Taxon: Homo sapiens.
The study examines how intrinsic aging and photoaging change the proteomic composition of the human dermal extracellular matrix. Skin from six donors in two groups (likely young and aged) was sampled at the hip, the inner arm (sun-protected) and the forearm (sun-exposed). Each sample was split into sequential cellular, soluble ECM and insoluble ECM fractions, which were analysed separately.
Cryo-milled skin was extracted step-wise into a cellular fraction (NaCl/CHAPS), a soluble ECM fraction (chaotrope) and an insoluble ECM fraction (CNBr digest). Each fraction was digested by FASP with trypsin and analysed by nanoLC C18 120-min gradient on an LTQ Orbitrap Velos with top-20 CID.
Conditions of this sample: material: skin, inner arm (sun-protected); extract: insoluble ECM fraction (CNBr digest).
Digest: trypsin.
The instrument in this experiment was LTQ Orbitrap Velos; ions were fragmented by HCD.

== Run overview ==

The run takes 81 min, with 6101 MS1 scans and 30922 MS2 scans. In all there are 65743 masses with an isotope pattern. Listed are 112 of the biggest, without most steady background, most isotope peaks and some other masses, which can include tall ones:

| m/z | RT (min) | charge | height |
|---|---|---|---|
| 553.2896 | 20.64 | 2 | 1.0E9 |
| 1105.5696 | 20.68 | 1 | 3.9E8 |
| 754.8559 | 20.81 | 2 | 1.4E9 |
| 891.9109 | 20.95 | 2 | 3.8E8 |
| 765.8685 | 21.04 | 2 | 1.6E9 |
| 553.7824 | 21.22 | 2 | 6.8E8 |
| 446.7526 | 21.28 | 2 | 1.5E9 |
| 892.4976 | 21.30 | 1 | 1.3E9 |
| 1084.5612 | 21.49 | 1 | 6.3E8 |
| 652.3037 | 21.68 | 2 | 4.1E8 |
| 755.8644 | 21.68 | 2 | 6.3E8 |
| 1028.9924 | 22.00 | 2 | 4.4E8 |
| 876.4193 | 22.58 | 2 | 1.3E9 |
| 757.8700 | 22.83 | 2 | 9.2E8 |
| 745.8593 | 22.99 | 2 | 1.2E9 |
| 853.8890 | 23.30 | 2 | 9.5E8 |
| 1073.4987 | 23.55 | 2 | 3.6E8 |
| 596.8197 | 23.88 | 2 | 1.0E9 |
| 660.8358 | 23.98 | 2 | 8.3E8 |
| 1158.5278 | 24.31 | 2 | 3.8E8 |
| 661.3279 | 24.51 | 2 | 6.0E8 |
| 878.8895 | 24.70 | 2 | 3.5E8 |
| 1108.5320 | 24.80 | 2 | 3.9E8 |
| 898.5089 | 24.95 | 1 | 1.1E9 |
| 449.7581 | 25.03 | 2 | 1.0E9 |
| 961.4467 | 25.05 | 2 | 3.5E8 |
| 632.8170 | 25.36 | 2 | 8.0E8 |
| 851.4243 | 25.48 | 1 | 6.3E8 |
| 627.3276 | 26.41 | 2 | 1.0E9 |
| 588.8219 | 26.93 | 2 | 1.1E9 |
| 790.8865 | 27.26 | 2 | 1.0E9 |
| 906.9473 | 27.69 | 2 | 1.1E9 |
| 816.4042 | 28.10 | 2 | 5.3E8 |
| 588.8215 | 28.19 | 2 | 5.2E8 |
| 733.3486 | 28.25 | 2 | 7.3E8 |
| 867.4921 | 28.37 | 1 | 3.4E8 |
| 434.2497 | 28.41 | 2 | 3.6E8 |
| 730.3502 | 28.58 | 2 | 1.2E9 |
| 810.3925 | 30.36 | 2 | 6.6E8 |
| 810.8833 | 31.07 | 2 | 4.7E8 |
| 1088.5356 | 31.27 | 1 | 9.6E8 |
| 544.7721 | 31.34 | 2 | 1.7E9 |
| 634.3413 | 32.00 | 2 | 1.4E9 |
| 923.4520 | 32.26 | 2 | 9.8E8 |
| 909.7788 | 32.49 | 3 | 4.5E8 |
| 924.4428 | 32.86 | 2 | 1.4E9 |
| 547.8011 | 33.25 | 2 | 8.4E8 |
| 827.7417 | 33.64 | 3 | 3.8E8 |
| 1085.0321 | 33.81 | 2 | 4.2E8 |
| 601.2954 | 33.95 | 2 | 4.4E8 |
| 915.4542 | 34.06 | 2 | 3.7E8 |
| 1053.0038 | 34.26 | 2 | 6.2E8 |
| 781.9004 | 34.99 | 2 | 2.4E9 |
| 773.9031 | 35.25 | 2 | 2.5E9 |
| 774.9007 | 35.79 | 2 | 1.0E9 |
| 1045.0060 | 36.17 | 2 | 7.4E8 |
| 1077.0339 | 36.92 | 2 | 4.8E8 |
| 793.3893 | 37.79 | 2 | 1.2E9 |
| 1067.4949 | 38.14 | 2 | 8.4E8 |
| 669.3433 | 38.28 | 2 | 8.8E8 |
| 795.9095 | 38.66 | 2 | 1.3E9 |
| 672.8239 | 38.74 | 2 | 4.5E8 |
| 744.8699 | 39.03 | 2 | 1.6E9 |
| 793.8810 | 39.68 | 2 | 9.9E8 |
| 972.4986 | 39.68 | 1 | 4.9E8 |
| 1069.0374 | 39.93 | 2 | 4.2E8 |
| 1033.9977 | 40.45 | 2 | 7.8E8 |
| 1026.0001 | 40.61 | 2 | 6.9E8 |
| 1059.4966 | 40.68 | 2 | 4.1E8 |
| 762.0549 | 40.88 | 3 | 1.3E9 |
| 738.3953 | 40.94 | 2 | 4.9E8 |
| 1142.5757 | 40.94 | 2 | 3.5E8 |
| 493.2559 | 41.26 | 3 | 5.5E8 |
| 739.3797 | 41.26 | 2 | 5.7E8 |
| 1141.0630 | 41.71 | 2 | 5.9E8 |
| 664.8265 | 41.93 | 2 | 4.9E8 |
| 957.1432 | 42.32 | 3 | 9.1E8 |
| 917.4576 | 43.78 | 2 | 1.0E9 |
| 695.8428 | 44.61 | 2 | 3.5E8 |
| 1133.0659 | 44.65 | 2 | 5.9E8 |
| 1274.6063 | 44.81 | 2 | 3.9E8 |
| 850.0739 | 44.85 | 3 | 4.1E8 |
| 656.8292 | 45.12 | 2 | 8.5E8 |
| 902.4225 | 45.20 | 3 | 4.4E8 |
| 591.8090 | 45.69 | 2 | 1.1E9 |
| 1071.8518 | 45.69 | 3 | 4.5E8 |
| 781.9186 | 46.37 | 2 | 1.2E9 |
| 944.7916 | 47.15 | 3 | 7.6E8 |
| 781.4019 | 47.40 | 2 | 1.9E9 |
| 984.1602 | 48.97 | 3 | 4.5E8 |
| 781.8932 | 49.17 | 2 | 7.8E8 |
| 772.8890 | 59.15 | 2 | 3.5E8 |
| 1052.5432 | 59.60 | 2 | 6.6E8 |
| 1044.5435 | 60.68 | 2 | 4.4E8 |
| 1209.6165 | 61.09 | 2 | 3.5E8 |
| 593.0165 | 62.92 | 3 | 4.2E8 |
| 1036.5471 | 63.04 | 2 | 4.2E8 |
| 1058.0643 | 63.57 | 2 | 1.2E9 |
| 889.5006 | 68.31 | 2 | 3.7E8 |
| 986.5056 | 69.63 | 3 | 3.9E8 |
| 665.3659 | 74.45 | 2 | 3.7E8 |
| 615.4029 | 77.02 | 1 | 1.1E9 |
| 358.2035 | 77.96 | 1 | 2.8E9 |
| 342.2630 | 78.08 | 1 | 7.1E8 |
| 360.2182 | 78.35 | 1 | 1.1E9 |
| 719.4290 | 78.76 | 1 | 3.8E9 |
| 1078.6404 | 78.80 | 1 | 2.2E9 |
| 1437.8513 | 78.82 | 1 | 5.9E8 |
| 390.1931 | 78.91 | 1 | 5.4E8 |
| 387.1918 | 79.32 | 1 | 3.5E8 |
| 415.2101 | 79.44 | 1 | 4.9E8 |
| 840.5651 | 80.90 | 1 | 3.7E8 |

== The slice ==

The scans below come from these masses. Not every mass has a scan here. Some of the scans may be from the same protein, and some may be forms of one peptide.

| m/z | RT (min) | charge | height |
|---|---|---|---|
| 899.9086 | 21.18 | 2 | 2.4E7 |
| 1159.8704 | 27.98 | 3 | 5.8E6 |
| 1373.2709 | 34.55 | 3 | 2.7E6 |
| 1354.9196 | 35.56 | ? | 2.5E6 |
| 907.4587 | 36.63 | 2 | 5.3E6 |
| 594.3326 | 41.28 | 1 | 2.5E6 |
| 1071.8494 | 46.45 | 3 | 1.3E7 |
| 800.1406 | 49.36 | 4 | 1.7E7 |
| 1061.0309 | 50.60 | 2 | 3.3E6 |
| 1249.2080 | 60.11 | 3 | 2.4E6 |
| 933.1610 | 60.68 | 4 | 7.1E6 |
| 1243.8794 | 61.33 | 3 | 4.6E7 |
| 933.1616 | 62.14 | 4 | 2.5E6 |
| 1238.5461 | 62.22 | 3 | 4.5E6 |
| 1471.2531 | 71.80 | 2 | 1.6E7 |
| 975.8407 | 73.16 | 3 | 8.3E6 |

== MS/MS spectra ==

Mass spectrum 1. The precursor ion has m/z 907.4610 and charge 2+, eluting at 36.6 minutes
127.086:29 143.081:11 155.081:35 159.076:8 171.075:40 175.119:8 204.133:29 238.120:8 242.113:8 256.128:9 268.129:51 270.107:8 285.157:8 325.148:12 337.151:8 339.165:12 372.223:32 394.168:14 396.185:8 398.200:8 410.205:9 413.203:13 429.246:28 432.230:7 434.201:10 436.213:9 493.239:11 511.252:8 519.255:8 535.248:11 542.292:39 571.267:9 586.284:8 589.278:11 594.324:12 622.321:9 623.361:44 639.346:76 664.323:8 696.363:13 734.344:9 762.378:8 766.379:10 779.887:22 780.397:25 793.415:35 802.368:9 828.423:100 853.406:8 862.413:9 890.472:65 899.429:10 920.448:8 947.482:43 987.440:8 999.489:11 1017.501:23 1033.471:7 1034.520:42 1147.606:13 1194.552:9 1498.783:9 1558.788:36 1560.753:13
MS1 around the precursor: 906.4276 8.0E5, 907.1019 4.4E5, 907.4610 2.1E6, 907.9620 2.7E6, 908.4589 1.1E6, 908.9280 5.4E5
Peptide: TGPP[+15.9949]GPSGISGPPGPP[+15.9949]GPAGK (about even) or TGPPGP[+15.9949]SGISGPPGPP[+15.9949]GPAGK (less likely)
The peaks do not settle the modification site.
Fragment assignments (best match):
- 127.09: internal-GP-CO
- 143.08: internal-P[+15.9949]G-CO
- 155.08: internal-GP
- 159.08: b2
- 171.08: internal-P[+15.9949]G
- 204.13: y2
- 238.12: b3-H2O
- 242.11: internal-GPS
- 256.13: b3
- 268.13: internal-GPP[+15.9949]
- 325.15: internal-GPP[+15.9949]G
- 339.17: internal-SGPP
- 372.22: y4
- 396.19: internal-P[+15.9949]GPAG
- 429.25: y5
- 493.24: internal-PP[+15.9949]GPAG
- 519.26: internal-PPGPP[+15.9949]G
- 542.29: y6
- 622.32: y7-NH3
- 639.35: y7
- 696.36: y8
- 762.38: b9-H2O
- 779.89: y18 2+
- 780.40: b9
- 793.42: y9
- 828.42: y19 2+
- 890.47: y10
- 947.48: y11
- 1017.50: y12-NH3
- 1034.52: y12
- 1147.61: y13
- 1558.79: y18

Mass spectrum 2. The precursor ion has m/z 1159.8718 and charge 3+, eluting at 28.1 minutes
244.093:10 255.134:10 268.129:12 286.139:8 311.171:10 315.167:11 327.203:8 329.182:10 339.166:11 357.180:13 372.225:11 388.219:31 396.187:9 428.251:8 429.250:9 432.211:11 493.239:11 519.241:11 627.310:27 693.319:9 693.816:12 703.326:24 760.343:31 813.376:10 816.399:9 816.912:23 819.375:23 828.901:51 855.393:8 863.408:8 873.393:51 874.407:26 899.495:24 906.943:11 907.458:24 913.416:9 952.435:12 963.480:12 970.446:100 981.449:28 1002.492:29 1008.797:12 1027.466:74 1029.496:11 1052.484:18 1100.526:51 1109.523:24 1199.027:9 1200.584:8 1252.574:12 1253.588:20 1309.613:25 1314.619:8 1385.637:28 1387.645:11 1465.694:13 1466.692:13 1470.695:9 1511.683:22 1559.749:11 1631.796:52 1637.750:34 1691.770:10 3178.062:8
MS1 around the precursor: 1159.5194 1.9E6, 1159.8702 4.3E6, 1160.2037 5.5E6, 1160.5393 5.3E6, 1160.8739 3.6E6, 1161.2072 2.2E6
Peptide: unknown

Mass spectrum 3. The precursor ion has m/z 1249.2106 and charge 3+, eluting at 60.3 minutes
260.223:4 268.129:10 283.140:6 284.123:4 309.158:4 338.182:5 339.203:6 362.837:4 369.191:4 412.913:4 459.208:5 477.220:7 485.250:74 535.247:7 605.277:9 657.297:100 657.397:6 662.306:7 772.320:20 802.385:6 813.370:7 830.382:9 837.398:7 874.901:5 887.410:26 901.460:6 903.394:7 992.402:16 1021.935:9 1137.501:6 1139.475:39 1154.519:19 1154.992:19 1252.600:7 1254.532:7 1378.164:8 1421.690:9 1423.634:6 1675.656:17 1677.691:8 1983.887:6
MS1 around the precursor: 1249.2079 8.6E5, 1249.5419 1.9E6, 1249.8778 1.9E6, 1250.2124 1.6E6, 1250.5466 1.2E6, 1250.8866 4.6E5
Peptide: GPQGHQGPAGPP[+15.9949]GP[+15.9949]P[+15.9949]GP[+15.9949]P[+15.9949]GPPGVSGGGYDFGYDGDFYR (less likely) or GPQGHQGPAGP[+15.9949]PGP[+15.9949]P[+15.9949]GPP[+15.9949]GPP[+15.9949]GVSGGGYDFGYDGDFYR (less likely)
The peaks do not settle the modification site.
Fragment assignments (best match):
- 268.13: internal-GPP[+15.9949]
- 283.14: b3
- 284.12: internal-P[+15.9949]GP[+15.9949]
- 309.16: internal-GPPG
- 338.18: y2
- 459.21: b5-H2O
- 477.22: b5
- 485.25: y3
- 535.25: internal-P[+15.9949]P[+15.9949]GPPG
- 605.28: b6
- 657.30: y5
- 662.31: b7
- 772.32: y6
- 813.37: b9-NH3
- 830.38: b9
- 887.41: b10
- 992.40: y8
- 1137.50: b13-NH3
- 1139.48: y9
- 1154.52: b13
- 1154.99: y22 2+
- 1675.66: y15

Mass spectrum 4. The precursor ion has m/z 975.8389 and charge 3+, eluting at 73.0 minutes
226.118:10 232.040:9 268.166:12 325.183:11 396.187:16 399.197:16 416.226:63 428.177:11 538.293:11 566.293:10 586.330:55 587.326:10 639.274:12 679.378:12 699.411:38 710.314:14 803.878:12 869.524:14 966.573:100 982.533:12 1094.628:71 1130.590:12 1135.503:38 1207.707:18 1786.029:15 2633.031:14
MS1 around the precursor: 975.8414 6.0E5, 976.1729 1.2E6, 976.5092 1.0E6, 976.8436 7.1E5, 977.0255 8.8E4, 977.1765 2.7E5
Peptide: GPSGEAGTAGPP[+15.9949]GTP[+15.9949]GPQGLLGAPGILGLPGSR (less likely)
Fragment assignments:
- 226.12: internal-PQ
- 268.17: internal-PGI
- 396.19: internal-P[+15.9949]GPQ
- 399.20: y4-NH3
- 416.23: y4
- 428.18: b5
- 566.29: internal-P[+15.9949]GPQGL
- 586.33: y6
- 639.27: b8-H2O
- 699.41: y7
- 710.31: b9-H2O
- 869.52: y9
- 966.57: y10
- 1094.63: y12
- 1135.50: b14-H2O
- 1207.71: y13

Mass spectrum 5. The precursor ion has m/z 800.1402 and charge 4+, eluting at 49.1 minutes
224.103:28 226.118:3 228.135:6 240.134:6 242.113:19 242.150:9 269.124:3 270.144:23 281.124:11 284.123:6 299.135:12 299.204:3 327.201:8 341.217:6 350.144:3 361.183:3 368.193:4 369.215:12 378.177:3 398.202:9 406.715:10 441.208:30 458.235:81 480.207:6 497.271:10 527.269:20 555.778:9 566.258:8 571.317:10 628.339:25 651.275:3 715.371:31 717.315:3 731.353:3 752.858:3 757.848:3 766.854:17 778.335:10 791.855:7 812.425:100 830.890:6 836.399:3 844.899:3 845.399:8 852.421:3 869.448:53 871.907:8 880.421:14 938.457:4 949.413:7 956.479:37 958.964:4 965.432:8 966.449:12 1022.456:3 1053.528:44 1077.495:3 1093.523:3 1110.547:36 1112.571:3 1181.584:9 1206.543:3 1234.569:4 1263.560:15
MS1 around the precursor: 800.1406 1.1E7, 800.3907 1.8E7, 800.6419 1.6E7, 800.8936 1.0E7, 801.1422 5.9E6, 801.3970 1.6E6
Peptide: GPSGPP[+15.9949]GPDGNKGEP[+15.9949]GVVGAVGTAGPSGPSGLPGER (more likely than not)
Fragment assignments:
- 224.10: b3-H2O
- 226.12: internal-AGP
- 228.14: internal-VGA
- 242.11: b3
- 270.14: internal-P[+15.9949]GV
- 281.12: b4-H2O
- 284.12: internal-PGE
- 299.14: b4
- 327.20: internal-VVGA
- 361.18: y3
- 369.22: internal-P[+15.9949]GVV
- 378.18: b5-H2O
- 398.20: y8-NH3 2+
- 406.72: y8 2+
- 441.21: y4-NH3
- 458.24: y4
- 480.21: internal-PP[+15.9949]GPD
- 497.27: internal-P[+15.9949]GVVGA
- 527.27: y11 2+
- 555.78: y12 2+
- 566.26: b7
- 571.32: y5
- 628.34: y6
- 715.37: y7
- 717.32: b16 2+
- 757.85: b17-H2O 2+
- 766.85: b17 2+
- 778.34: b9
- 812.43: y8
- 844.90: b19 2+
- 852.42: y9-NH3
- 869.45: y9
- 871.91: b20-NH3 2+
- 880.42: b20 2+
- 938.46: y10-H2O
- 949.41: b11
- 956.48: y10
- 1053.53: y11
- 1077.50: b12
- 1093.52: y12-NH3
- 1110.55: y12
- 1181.58: y13
- 1263.56: b14

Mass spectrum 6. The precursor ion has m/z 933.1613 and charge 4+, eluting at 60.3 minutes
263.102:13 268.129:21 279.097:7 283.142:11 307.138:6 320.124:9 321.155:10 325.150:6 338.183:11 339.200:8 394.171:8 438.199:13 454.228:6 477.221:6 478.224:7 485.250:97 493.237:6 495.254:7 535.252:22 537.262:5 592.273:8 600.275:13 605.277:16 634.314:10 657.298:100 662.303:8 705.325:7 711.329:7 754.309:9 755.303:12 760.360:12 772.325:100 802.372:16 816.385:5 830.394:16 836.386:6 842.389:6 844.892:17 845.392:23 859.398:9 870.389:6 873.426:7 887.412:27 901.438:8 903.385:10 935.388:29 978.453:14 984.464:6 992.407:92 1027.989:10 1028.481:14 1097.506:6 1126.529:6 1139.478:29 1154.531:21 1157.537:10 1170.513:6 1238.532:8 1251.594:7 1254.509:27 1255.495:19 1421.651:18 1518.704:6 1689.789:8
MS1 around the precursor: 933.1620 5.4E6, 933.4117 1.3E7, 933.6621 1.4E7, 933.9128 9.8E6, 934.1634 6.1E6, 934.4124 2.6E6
Peptide: GPQGHQGPAGPP[+15.9949]GPP[+15.9949]GPP[+15.9949]GPP[+15.9949]GVSGGGYDFGYDGDFYR (more likely than not)
Fragment assignments:
- 263.10: internal-DF
- 268.13: internal-GPP[+15.9949]
- 279.10: internal-YD
- 283.14: b3
- 320.12: internal-DFG
- 321.16: y2-NH3
- 325.15: internal-GPP[+15.9949]G
- 338.18: y2
- 438.20: internal-P[+15.9949]GPP[+15.9949]G
- 454.23: internal-PP[+15.9949]GVS
- 477.22: b5
- 485.25: y3
- 493.24: internal-PAGPP[+15.9949]G
- 535.25: internal-PP[+15.9949]GPP[+15.9949]G
- 537.26: internal-P[+15.9949]GPP[+15.9949]GV
- 600.28: y4
- 605.28: b6
- 657.30: y5
- 662.30: b7
- 711.33: b16 2+
- 754.31: y6-H2O
- 755.30: y6-NH3
- 772.33: y6
- 816.39: b18 2+
- 830.39: b9
- 836.39: b19-NH3 2+
- 844.89: b19 2+
- 845.39: b19 2+ M+1
- 870.39: b10-NH3
- 887.41: b10
- 935.39: y7
- 978.45: b22 2+
- 984.46: b11
- 992.41: y8
- 1027.99: b23 2+
- 1097.51: b12
- 1139.48: y9
- 1154.53: b13
- 1251.59: b14
- 1254.51: y10
- 1421.65: b16
- 1518.70: b17

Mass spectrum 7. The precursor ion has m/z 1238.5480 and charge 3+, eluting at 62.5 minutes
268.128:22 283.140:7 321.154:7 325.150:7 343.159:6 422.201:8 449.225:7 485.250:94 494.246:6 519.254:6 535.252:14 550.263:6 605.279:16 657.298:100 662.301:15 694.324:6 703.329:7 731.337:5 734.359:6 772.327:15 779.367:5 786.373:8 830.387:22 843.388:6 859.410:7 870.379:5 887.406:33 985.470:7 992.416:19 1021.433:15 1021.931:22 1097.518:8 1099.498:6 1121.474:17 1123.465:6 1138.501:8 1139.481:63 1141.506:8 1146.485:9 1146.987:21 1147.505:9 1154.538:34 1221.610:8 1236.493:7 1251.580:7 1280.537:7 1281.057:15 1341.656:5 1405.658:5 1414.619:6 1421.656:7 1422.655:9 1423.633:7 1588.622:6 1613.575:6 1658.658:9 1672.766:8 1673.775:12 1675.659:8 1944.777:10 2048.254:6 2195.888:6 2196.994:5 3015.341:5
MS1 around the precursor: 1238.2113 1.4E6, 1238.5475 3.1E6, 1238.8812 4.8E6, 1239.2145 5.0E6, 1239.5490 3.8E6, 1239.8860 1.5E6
Peptide: GPQGHQGPAGPP[+15.9949]GPP[+15.9949]GPPGPP[+15.9949]GVSGGGYDFGYDGDFYR (more likely than not)
Fragment assignments:
- 268.13: internal-GPP[+15.9949]
- 283.14: b3
- 321.15: y2-NH3
- 325.15: internal-GPP[+15.9949]G
- 422.20: internal-P[+15.9949]GPPG
- 485.25: y3
- 519.25: internal-PP[+15.9949]GPPG
- 535.25: internal-PP[+15.9949]GPP[+15.9949]G
- 605.28: b6
- 657.30: y5
- 662.30: b7
- 772.33: y6
- 830.39: b9
- 859.41: a10
- 870.38: b10-NH3
- 887.41: b10
- 992.42: y8
- 1021.43: y19 2+
- 1021.93: y19 2+ M+1
- 1097.52: b12
- 1121.47: y9-H2O
- 1138.50: y22-NH3 2+
- 1139.48: y9
- 1146.99: y22 2+
- 1154.54: b13
- 1236.49: y10-H2O
- 1251.58: b14
- 1280.54: y25 2+
- 1421.66: b16
- 1422.66: b16 M+1
- 1588.62: y14
- 1658.66: y15-NH3
- 1672.77: b19
- 1673.78: b19 M+1
- 1675.66: y15
- 1944.78: y18
- 2195.89: y21

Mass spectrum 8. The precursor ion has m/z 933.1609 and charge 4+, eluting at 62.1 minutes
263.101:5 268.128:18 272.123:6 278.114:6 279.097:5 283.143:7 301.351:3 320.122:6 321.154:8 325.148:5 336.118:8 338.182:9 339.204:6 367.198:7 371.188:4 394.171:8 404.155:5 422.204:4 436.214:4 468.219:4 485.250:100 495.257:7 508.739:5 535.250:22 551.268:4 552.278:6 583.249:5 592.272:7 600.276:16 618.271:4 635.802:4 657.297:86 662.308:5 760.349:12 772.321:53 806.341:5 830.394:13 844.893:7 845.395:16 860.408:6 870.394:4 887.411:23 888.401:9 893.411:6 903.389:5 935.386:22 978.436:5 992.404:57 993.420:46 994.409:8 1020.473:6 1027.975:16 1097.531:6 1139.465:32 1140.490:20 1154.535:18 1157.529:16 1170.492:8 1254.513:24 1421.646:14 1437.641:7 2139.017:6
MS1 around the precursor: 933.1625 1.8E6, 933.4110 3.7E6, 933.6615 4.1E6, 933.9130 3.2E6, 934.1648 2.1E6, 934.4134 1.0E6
Peptide: GPQGHQGPAGPP[+15.9949]GP[+15.9949]PGP[+15.9949]PGPP[+15.9949]GVSGGGYDFGYDGDFYR (less likely) or GPQGHQGPAGP[+15.9949]PGPP[+15.9949]GP[+15.9949]PGPP[+15.9949]GVSGGGYDFGYDGDFYR (less likely) or GPQGHQGPAGP[+15.9949]PGP[+15.9949]PGPP[+15.9949]GPP[+15.9949]GVSGGGYDFGYDGDFYR (less likely) or GPQGHQGPAGP[+15.9949]PGP[+15.9949]P[+15.9949]GPPGPP[+15.9949]GVSGGGYDFGYDGDFYR (less likely)
The peaks do not settle the modification site.
Fragment assignments (best match):
- 263.10: internal-DF
- 268.13: internal-GPP[+15.9949]
- 278.11: internal-GGY
- 279.10: internal-YD
- 283.14: b3
- 320.12: internal-DFG
- 321.15: y2-NH3
- 325.15: internal-GPP[+15.9949]G
- 336.12: internal-GYD
- 338.18: y2
- 367.20: internal-PP[+15.9949]GV
- 422.20: internal-PGP[+15.9949]PG
- 468.22: y3-NH3
- 485.25: y3
- 535.25: internal-PP[+15.9949]GP[+15.9949]PG
- 583.25: y4-NH3
- 600.28: y4
- 657.30: y5
- 662.31: b7
- 772.32: y6
- 830.39: b9
- 844.89: b19 2+
- 870.39: b10-NH3
- 887.41: b10
- 893.41: b20 2+
- 935.39: y7
- 978.44: b22 2+
- 992.40: y8
- 1027.98: b23 2+
- 1097.53: b12
- 1139.47: y9
- 1154.54: b13
- 1254.51: y10
- 1421.65: b16

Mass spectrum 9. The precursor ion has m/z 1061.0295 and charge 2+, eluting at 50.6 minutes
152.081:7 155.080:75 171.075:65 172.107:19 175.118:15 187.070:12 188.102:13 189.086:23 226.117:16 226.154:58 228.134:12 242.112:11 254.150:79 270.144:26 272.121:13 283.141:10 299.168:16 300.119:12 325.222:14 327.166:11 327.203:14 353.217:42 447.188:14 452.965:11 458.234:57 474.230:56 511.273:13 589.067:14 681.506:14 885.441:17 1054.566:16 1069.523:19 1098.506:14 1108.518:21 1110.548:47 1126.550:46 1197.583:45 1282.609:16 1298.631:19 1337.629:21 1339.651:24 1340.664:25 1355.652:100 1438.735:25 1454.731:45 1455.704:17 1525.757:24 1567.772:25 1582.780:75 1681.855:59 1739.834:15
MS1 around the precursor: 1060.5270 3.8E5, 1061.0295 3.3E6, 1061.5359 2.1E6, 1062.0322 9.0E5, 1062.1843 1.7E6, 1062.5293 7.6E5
Peptide: GEPGVVGAVGTAGPSGPSGLP[+15.9949]GER (more likely than not)
Fragment assignments:
- 175.12: y1
- 187.07: b2
- 226.12: internal-AGP
- 228.13: internal-VGA
- 242.11: internal-GPS
- 254.15: internal-PGV
- 300.12: internal-P[+15.9949]GE
- 327.17: internal-TAGP
- 327.20: internal-VVGA
- 353.22: internal-PGVV
- 474.23: y4
- 885.44: y9
- 1069.52: y11
- 1126.55: y12
- 1197.58: y13
- 1298.63: y14
- 1355.65: y15
- 1454.73: y16
- 1525.76: y17
- 1582.78: y18
- 1681.86: y19

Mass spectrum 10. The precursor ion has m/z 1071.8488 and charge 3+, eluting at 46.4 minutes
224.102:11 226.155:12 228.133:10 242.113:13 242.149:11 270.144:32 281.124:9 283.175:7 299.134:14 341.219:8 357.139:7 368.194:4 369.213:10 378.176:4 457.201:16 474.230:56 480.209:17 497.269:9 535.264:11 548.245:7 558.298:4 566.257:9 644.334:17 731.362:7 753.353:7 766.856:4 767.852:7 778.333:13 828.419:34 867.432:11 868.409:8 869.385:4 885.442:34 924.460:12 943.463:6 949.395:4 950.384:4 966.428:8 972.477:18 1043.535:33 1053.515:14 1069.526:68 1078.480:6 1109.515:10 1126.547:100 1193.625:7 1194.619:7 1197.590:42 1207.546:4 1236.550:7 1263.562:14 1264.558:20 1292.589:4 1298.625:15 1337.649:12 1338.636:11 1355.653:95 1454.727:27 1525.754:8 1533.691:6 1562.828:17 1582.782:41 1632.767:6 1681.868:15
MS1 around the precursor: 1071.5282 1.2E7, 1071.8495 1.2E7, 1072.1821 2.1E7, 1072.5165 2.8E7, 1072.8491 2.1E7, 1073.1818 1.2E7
Peptide: GPSGPP[+15.9949]GPDGNKGEP[+15.9949]GVVGAVGTAGPSGPSGLP[+15.9949]GER (more likely than not)
Fragment assignments:
- 224.10: b3-H2O
- 228.13: internal-VGA
- 242.11: b3
- 270.14: internal-P[+15.9949]GV
- 281.12: b4-H2O
- 299.13: b4
- 357.14: internal-GEP[+15.9949]G
- 369.21: internal-P[+15.9949]GVV
- 378.18: b5-H2O
- 457.20: y4-NH3
- 474.23: y4
- 480.21: internal-PP[+15.9949]GPD
- 497.27: internal-P[+15.9949]GVVGA
- 535.26: y11 2+
- 548.25: b7-H2O
- 566.26: b7
- 644.33: y6
- 731.36: y7
- 766.86: b17 2+
- 778.33: b9
- 828.42: y8
- 867.43: y9-H2O
- 868.41: y9-NH3
- 885.44: y9
- 949.40: b11
- 972.48: y10
- 1069.53: y11
- 1109.52: y12-NH3
- 1126.55: y12
- 1197.59: y13
- 1263.56: b14
- 1264.56: b14 M+1
- 1298.63: y14
- 1337.65: y15-H2O
- 1338.64: y15-NH3
- 1355.65: y15
- 1454.73: y16
- 1525.75: y17
- 1582.78: y18
- 1681.87: y19

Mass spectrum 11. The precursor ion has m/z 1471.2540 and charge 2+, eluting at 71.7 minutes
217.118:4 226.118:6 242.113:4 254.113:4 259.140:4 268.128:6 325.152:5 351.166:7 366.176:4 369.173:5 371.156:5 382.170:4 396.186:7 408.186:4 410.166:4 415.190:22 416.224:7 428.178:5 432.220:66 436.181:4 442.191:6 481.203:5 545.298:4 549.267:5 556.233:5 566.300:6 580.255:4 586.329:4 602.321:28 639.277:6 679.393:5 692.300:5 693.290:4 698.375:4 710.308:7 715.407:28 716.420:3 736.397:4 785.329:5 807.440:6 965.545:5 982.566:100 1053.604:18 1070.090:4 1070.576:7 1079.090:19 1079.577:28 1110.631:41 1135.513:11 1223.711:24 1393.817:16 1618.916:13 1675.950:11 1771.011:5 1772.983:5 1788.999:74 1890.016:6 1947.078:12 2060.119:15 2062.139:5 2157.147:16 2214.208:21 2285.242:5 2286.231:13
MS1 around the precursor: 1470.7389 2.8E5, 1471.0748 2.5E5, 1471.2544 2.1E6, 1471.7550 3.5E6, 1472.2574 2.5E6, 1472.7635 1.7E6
Peptide: GPSGEAGTAGPP[+15.9949]GTP[+15.9949]GPQGLLGAPGILGLP[+15.9949]GSR (more likely than not)
Fragment assignments:
- 226.12: internal-PQ
- 242.11: b3
- 268.13: internal-GPP[+15.9949]
- 325.15: internal-GPP[+15.9949]G
- 371.16: internal-PSGE
- 396.19: internal-P[+15.9949]GPQ
- 410.17: b5-H2O
- 415.19: y4-NH3
- 428.18: b5
- 432.22: y4
- 442.19: internal-PSGEA
- 481.20: b6-H2O
- 545.30: y5
- 556.23: b7
- 602.32: y6
- 639.28: b8-H2O
- 698.38: y7-NH3
- 710.31: b9-H2O
- 715.41: y7
- 785.33: b10
- 965.55: y10-NH3
- 982.57: y10
- 1053.60: y11
- 1070.09: y23-H2O 2+
- 1070.58: y23-NH3 2+
- 1079.09: y23 2+
- 1110.63: y12
- 1135.51: b14-H2O
- 1223.71: y13
- 1393.82: y15
- 1618.92: y17
- 1675.95: y18
- 1771.01: y19-H2O
- 1789.00: y19
- 1890.02: y20
- 1947.08: y21
- 2060.12: y22
- 2157.15: y23
- 2214.21: y24
- 2285.24: y25
- 2286.23: y25 M+1

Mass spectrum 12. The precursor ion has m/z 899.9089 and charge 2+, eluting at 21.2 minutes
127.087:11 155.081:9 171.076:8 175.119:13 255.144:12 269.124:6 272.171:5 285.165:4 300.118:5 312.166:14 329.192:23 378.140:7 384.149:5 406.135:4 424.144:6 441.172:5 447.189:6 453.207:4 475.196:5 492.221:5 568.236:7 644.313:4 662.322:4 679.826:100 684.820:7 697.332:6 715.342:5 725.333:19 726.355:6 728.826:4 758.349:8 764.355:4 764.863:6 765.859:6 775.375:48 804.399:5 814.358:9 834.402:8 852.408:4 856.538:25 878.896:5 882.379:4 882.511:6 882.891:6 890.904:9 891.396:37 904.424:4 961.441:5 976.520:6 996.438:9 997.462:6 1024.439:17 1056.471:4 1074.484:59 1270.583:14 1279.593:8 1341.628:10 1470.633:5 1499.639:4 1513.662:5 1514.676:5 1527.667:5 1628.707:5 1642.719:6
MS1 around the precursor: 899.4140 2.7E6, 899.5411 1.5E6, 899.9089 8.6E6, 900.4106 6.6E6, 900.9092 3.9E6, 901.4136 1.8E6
Peptide: no confident match

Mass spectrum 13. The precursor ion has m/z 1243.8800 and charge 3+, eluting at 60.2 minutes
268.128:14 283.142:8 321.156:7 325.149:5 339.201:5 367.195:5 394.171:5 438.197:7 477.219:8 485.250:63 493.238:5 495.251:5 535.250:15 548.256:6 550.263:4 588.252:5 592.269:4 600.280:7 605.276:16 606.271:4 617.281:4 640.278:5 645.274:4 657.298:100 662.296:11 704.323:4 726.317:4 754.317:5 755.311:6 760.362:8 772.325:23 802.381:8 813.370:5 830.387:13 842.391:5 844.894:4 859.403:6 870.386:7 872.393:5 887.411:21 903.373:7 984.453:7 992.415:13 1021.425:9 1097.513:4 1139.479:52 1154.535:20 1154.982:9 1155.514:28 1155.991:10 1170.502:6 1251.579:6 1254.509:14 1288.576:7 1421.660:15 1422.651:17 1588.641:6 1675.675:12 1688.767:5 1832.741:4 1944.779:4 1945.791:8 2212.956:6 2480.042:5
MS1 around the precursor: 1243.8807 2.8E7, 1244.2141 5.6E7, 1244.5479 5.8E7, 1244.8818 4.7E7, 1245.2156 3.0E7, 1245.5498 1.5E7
Peptide: GPQGHQGPAGPP[+15.9949]GPP[+15.9949]GPP[+15.9949]GPP[+15.9949]GVSGGGYDFGYDGDFYR (more likely than not)
Fragment assignments:
- 268.13: internal-GPP[+15.9949]
- 283.14: b3
- 321.16: y2-NH3
- 325.15: internal-GPP[+15.9949]G
- 367.20: internal-PP[+15.9949]GV
- 438.20: internal-P[+15.9949]GPP[+15.9949]G
- 477.22: b5
- 485.25: y3
- 493.24: internal-PAGPP[+15.9949]G
- 535.25: internal-PP[+15.9949]GPP[+15.9949]G
- 548.26: internal-PQGHQ
- 588.25: b6-NH3
- 600.28: y4
- 605.28: b6
- 617.28: b14-H2O 2+
- 640.28: y5-NH3
- 645.27: b7-NH3
- 657.30: y5
- 662.30: b7
- 754.32: y6-H2O
- 755.31: y6-NH3
- 772.33: y6
- 813.37: b9-NH3
- 830.39: b9
- 844.89: b19 2+
- 870.39: b10-NH3
- 887.41: b10
- 984.45: b11
- 992.42: y8
- 1021.43: y19 2+
- 1097.51: b12
- 1139.48: y9
- 1154.54: b13
- 1154.98: y22 2+
- 1251.58: b14
- 1254.51: y10
- 1288.58: y25 2+
- 1421.66: b16
- 1422.65: b16 M+1
- 1588.64: y14
- 1675.68: y15
- 1688.77: b19
- 1944.78: y18
- 1945.79: y18 M+1

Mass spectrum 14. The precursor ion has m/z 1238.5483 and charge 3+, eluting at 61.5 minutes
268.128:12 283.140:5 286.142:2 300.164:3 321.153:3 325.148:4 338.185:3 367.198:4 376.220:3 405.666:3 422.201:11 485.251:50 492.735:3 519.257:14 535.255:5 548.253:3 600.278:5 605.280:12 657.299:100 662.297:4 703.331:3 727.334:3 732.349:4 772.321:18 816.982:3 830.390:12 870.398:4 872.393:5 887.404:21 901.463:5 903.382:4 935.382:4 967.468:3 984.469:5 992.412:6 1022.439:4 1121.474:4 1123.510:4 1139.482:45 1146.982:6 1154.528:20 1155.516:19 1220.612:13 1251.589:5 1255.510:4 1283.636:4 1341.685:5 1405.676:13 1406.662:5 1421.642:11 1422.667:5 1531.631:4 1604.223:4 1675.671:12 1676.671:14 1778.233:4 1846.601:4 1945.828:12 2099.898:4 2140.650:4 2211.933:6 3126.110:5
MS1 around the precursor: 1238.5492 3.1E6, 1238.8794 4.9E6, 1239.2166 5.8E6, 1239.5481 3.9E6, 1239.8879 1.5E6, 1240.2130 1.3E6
Peptide: GPQGHQGPAGPP[+15.9949]GPPGPP[+15.9949]GPP[+15.9949]GVSGGGYDFGYDGDFYR (about even) or GPQGHQGPAGPP[+15.9949]GPP[+15.9949]GPP[+15.9949]GPPGVSGGGYDFGYDGDFYR (less likely)
The peaks do not settle the modification site.
Fragment assignments (best match):
- 268.13: internal-GPP[+15.9949]
- 283.14: b3
- 321.15: y2-NH3
- 325.15: internal-GPP[+15.9949]G
- 338.19: y2
- 367.20: internal-PP[+15.9949]GV
- 422.20: internal-P[+15.9949]GPPG
- 485.25: y3
- 492.74: b11 2+
- 519.26: internal-PP[+15.9949]GPPG
- 535.26: internal-PP[+15.9949]GPP[+15.9949]G
- 600.28: y4
- 605.28: b6
- 657.30: y5
- 662.30: b7
- 703.33: b16 2+
- 772.32: y6
- 830.39: b9
- 870.40: b10-NH3
- 887.40: b10
- 935.38: y7
- 984.47: b11
- 992.41: y8
- 1121.47: y9-H2O
- 1139.48: y9
- 1154.53: b13
- 1251.59: b14
- 1405.68: b16
- 1531.63: y13
- 1675.67: y15
- 1676.67: y15 M+1
- 2211.93: y21

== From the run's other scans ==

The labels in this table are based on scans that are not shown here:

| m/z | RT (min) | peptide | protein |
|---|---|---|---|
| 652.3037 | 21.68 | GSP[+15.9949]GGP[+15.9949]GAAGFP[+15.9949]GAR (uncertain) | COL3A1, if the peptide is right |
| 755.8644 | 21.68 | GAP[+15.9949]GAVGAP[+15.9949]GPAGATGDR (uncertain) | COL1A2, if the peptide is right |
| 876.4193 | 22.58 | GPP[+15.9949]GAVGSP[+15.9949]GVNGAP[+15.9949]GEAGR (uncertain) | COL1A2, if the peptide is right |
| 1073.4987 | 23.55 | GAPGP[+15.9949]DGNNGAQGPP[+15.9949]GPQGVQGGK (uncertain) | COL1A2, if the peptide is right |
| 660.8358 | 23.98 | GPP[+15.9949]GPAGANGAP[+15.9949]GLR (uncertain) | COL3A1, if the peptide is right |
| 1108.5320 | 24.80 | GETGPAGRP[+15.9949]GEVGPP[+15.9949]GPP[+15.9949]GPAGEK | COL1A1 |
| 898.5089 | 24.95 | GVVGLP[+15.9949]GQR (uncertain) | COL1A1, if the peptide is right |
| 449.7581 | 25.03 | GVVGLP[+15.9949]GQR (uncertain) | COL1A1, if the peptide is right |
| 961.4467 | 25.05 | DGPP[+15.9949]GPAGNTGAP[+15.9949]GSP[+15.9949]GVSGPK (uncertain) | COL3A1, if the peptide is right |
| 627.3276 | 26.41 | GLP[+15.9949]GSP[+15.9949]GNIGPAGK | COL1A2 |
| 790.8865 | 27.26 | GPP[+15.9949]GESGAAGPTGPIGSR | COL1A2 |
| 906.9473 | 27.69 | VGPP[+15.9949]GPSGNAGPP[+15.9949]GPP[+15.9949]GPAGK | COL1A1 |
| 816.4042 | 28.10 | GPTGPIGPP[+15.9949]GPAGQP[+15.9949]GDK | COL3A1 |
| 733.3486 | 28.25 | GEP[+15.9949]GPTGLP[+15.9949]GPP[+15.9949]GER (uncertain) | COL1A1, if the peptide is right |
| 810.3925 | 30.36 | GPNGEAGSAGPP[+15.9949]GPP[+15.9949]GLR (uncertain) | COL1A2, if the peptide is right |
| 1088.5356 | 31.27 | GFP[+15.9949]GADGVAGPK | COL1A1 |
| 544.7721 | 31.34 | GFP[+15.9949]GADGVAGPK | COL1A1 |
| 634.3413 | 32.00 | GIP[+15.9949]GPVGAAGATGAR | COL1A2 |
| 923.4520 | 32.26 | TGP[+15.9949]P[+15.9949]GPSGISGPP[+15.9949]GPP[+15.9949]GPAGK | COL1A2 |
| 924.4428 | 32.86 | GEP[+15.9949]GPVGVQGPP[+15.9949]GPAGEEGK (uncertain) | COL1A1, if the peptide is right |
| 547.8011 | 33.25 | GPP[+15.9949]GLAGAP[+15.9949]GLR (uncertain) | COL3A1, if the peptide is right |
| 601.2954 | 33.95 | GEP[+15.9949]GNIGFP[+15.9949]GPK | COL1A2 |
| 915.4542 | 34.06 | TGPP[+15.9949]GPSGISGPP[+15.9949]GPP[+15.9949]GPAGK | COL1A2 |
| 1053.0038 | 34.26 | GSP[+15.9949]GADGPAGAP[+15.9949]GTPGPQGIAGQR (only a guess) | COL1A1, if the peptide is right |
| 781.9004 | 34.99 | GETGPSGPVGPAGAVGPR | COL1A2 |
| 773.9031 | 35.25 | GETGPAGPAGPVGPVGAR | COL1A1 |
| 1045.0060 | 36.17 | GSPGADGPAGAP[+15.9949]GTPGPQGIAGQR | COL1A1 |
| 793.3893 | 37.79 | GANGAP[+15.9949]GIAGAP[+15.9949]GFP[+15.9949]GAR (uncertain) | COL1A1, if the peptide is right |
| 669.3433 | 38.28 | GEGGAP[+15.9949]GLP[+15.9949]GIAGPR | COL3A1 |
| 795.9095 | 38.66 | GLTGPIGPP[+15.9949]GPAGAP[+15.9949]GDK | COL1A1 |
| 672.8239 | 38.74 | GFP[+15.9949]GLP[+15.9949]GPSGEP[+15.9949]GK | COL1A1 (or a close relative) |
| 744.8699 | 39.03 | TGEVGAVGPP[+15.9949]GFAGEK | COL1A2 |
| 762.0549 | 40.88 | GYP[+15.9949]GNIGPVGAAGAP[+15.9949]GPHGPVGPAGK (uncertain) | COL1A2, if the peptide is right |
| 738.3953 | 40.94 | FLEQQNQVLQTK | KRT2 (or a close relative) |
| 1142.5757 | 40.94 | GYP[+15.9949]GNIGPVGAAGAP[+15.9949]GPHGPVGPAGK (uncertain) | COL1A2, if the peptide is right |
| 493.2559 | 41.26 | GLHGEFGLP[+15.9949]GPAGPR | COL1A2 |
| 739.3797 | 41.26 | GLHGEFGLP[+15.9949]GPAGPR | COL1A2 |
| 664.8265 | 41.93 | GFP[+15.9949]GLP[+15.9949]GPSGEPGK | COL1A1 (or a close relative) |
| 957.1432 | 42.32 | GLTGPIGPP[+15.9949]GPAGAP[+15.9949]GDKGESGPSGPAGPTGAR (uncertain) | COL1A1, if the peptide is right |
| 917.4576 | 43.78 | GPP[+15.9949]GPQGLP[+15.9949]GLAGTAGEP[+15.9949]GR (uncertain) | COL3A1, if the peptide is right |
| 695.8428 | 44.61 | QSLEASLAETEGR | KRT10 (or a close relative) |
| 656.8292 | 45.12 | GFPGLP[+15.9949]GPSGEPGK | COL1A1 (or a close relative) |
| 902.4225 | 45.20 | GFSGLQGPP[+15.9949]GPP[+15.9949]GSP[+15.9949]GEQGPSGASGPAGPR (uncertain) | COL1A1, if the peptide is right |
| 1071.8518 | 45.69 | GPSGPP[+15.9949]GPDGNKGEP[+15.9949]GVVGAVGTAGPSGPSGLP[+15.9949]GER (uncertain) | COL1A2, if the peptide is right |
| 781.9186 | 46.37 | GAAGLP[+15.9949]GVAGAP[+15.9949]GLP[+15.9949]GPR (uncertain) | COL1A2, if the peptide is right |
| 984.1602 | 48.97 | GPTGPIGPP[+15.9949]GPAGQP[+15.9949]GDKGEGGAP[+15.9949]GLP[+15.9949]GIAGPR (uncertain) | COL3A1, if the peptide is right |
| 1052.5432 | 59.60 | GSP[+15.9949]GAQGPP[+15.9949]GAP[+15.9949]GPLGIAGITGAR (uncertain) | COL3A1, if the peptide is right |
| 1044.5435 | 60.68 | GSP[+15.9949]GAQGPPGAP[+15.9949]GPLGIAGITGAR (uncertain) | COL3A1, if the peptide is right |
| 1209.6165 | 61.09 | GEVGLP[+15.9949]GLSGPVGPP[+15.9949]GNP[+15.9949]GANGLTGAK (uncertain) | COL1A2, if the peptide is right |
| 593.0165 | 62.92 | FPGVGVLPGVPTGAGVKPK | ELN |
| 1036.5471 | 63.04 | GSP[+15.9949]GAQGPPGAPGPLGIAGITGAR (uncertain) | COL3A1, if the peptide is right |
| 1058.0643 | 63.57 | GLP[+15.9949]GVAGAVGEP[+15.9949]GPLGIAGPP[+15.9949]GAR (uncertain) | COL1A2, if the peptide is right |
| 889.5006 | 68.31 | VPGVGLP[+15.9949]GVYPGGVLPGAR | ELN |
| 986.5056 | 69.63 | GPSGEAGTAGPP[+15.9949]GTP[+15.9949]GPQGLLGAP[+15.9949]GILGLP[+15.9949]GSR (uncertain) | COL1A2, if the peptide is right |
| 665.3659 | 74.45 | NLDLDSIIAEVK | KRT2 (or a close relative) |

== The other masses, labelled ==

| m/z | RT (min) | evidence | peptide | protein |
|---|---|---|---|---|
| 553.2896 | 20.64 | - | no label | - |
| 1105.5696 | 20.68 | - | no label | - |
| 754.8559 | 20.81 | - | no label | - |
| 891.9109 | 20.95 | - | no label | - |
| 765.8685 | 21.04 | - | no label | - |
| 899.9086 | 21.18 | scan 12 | no label | - |
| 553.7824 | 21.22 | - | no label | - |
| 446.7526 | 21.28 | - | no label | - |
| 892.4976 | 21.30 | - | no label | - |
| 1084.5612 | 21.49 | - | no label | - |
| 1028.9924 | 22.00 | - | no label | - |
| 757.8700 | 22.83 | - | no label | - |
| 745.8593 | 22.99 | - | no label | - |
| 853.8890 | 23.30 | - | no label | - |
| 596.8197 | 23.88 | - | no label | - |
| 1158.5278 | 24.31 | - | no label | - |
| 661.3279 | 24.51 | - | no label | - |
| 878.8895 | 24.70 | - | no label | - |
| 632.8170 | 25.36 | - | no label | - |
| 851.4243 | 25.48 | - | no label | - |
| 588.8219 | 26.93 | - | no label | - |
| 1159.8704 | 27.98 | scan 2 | no label | - |
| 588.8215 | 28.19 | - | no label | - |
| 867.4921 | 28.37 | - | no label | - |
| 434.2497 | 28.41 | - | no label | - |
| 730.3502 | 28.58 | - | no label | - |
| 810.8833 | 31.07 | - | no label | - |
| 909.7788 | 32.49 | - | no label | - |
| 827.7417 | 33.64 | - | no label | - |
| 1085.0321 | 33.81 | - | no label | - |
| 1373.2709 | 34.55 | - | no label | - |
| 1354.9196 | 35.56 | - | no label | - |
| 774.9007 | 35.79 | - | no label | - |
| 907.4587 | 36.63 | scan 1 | TGPP[+15.9949]GPSGISGPPGPP[+15.9949]GPAGK (uncertain) | COL1A2, if the peptide is right |
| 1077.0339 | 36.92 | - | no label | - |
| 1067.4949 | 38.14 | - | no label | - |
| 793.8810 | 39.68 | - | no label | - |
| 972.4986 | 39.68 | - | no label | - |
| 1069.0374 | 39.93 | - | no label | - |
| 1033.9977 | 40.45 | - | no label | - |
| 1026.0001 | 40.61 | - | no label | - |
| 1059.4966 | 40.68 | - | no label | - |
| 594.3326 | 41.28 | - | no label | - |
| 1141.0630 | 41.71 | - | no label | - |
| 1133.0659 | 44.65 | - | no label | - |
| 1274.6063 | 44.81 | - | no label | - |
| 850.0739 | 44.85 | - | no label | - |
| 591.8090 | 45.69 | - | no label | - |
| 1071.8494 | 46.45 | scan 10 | GPSGPP[+15.9949]GPDGNKGEP[+15.9949]GVVGAVGTAGPSGPSGLP[+15.9949]GER (uncertain) | COL1A2, if the peptide is right |
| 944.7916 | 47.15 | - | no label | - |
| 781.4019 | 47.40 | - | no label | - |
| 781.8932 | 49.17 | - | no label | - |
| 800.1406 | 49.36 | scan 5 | GPSGPP[+15.9949]GPDGNKGEP[+15.9949]GVVGAVGTAGPSGPSGLPGER (uncertain) | COL1A2, if the peptide is right |
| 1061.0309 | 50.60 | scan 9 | GEPGVVGAVGTAGPSGPSGLP[+15.9949]GER (uncertain) | COL1A2, if the peptide is right |
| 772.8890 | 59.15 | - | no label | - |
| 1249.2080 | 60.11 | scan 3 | GPQGHQGPAGPP[+15.9949]GP[+15.9949]P[+15.9949]GP[+15.9949]P[+15.9949]GPPGVSGGGYDFGYDGDFYR (only a guess) | COL1A2, if the peptide is right |
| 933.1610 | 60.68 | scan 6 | GPQGHQGPAGPP[+15.9949]GPP[+15.9949]GPP[+15.9949]GPP[+15.9949]GVSGGGYDFGYDGDFYR (uncertain) | COL1A2, if the peptide is right |
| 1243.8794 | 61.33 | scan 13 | GPQGHQGPAGPP[+15.9949]GPP[+15.9949]GPP[+15.9949]GPP[+15.9949]GVSGGGYDFGYDGDFYR (uncertain) | COL1A2, if the peptide is right |
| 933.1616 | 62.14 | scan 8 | GPQGHQGPAGPP[+15.9949]GP[+15.9949]PGP[+15.9949]PGPP[+15.9949]GVSGGGYDFGYDGDFYR (only a guess) | COL1A2, if the peptide is right |
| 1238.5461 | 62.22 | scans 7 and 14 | GPQGHQGPAGPP[+15.9949]GPP[+15.9949]GPPGPP[+15.9949]GVSGGGYDFGYDGDFYR (uncertain) | COL1A2, if the peptide is right |
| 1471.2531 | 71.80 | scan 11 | GPSGEAGTAGPP[+15.9949]GTP[+15.9949]GPQGLLGAPGILGLP[+15.9949]GSR (uncertain) | COL1A2, if the peptide is right |
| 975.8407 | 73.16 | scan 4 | GPSGEAGTAGPP[+15.9949]GTP[+15.9949]GPQGLLGAPGILGLPGSR (only a guess) | COL1A2, if the peptide is right |
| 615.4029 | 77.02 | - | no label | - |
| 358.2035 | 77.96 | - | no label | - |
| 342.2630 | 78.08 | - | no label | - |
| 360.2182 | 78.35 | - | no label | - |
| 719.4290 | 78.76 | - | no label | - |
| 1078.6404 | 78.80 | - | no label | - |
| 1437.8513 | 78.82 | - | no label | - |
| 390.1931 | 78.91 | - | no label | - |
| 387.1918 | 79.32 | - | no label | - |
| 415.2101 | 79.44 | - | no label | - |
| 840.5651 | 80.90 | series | probably an ethoxylated polymer, one of a series 44.026 Da apart in neutral mass | - |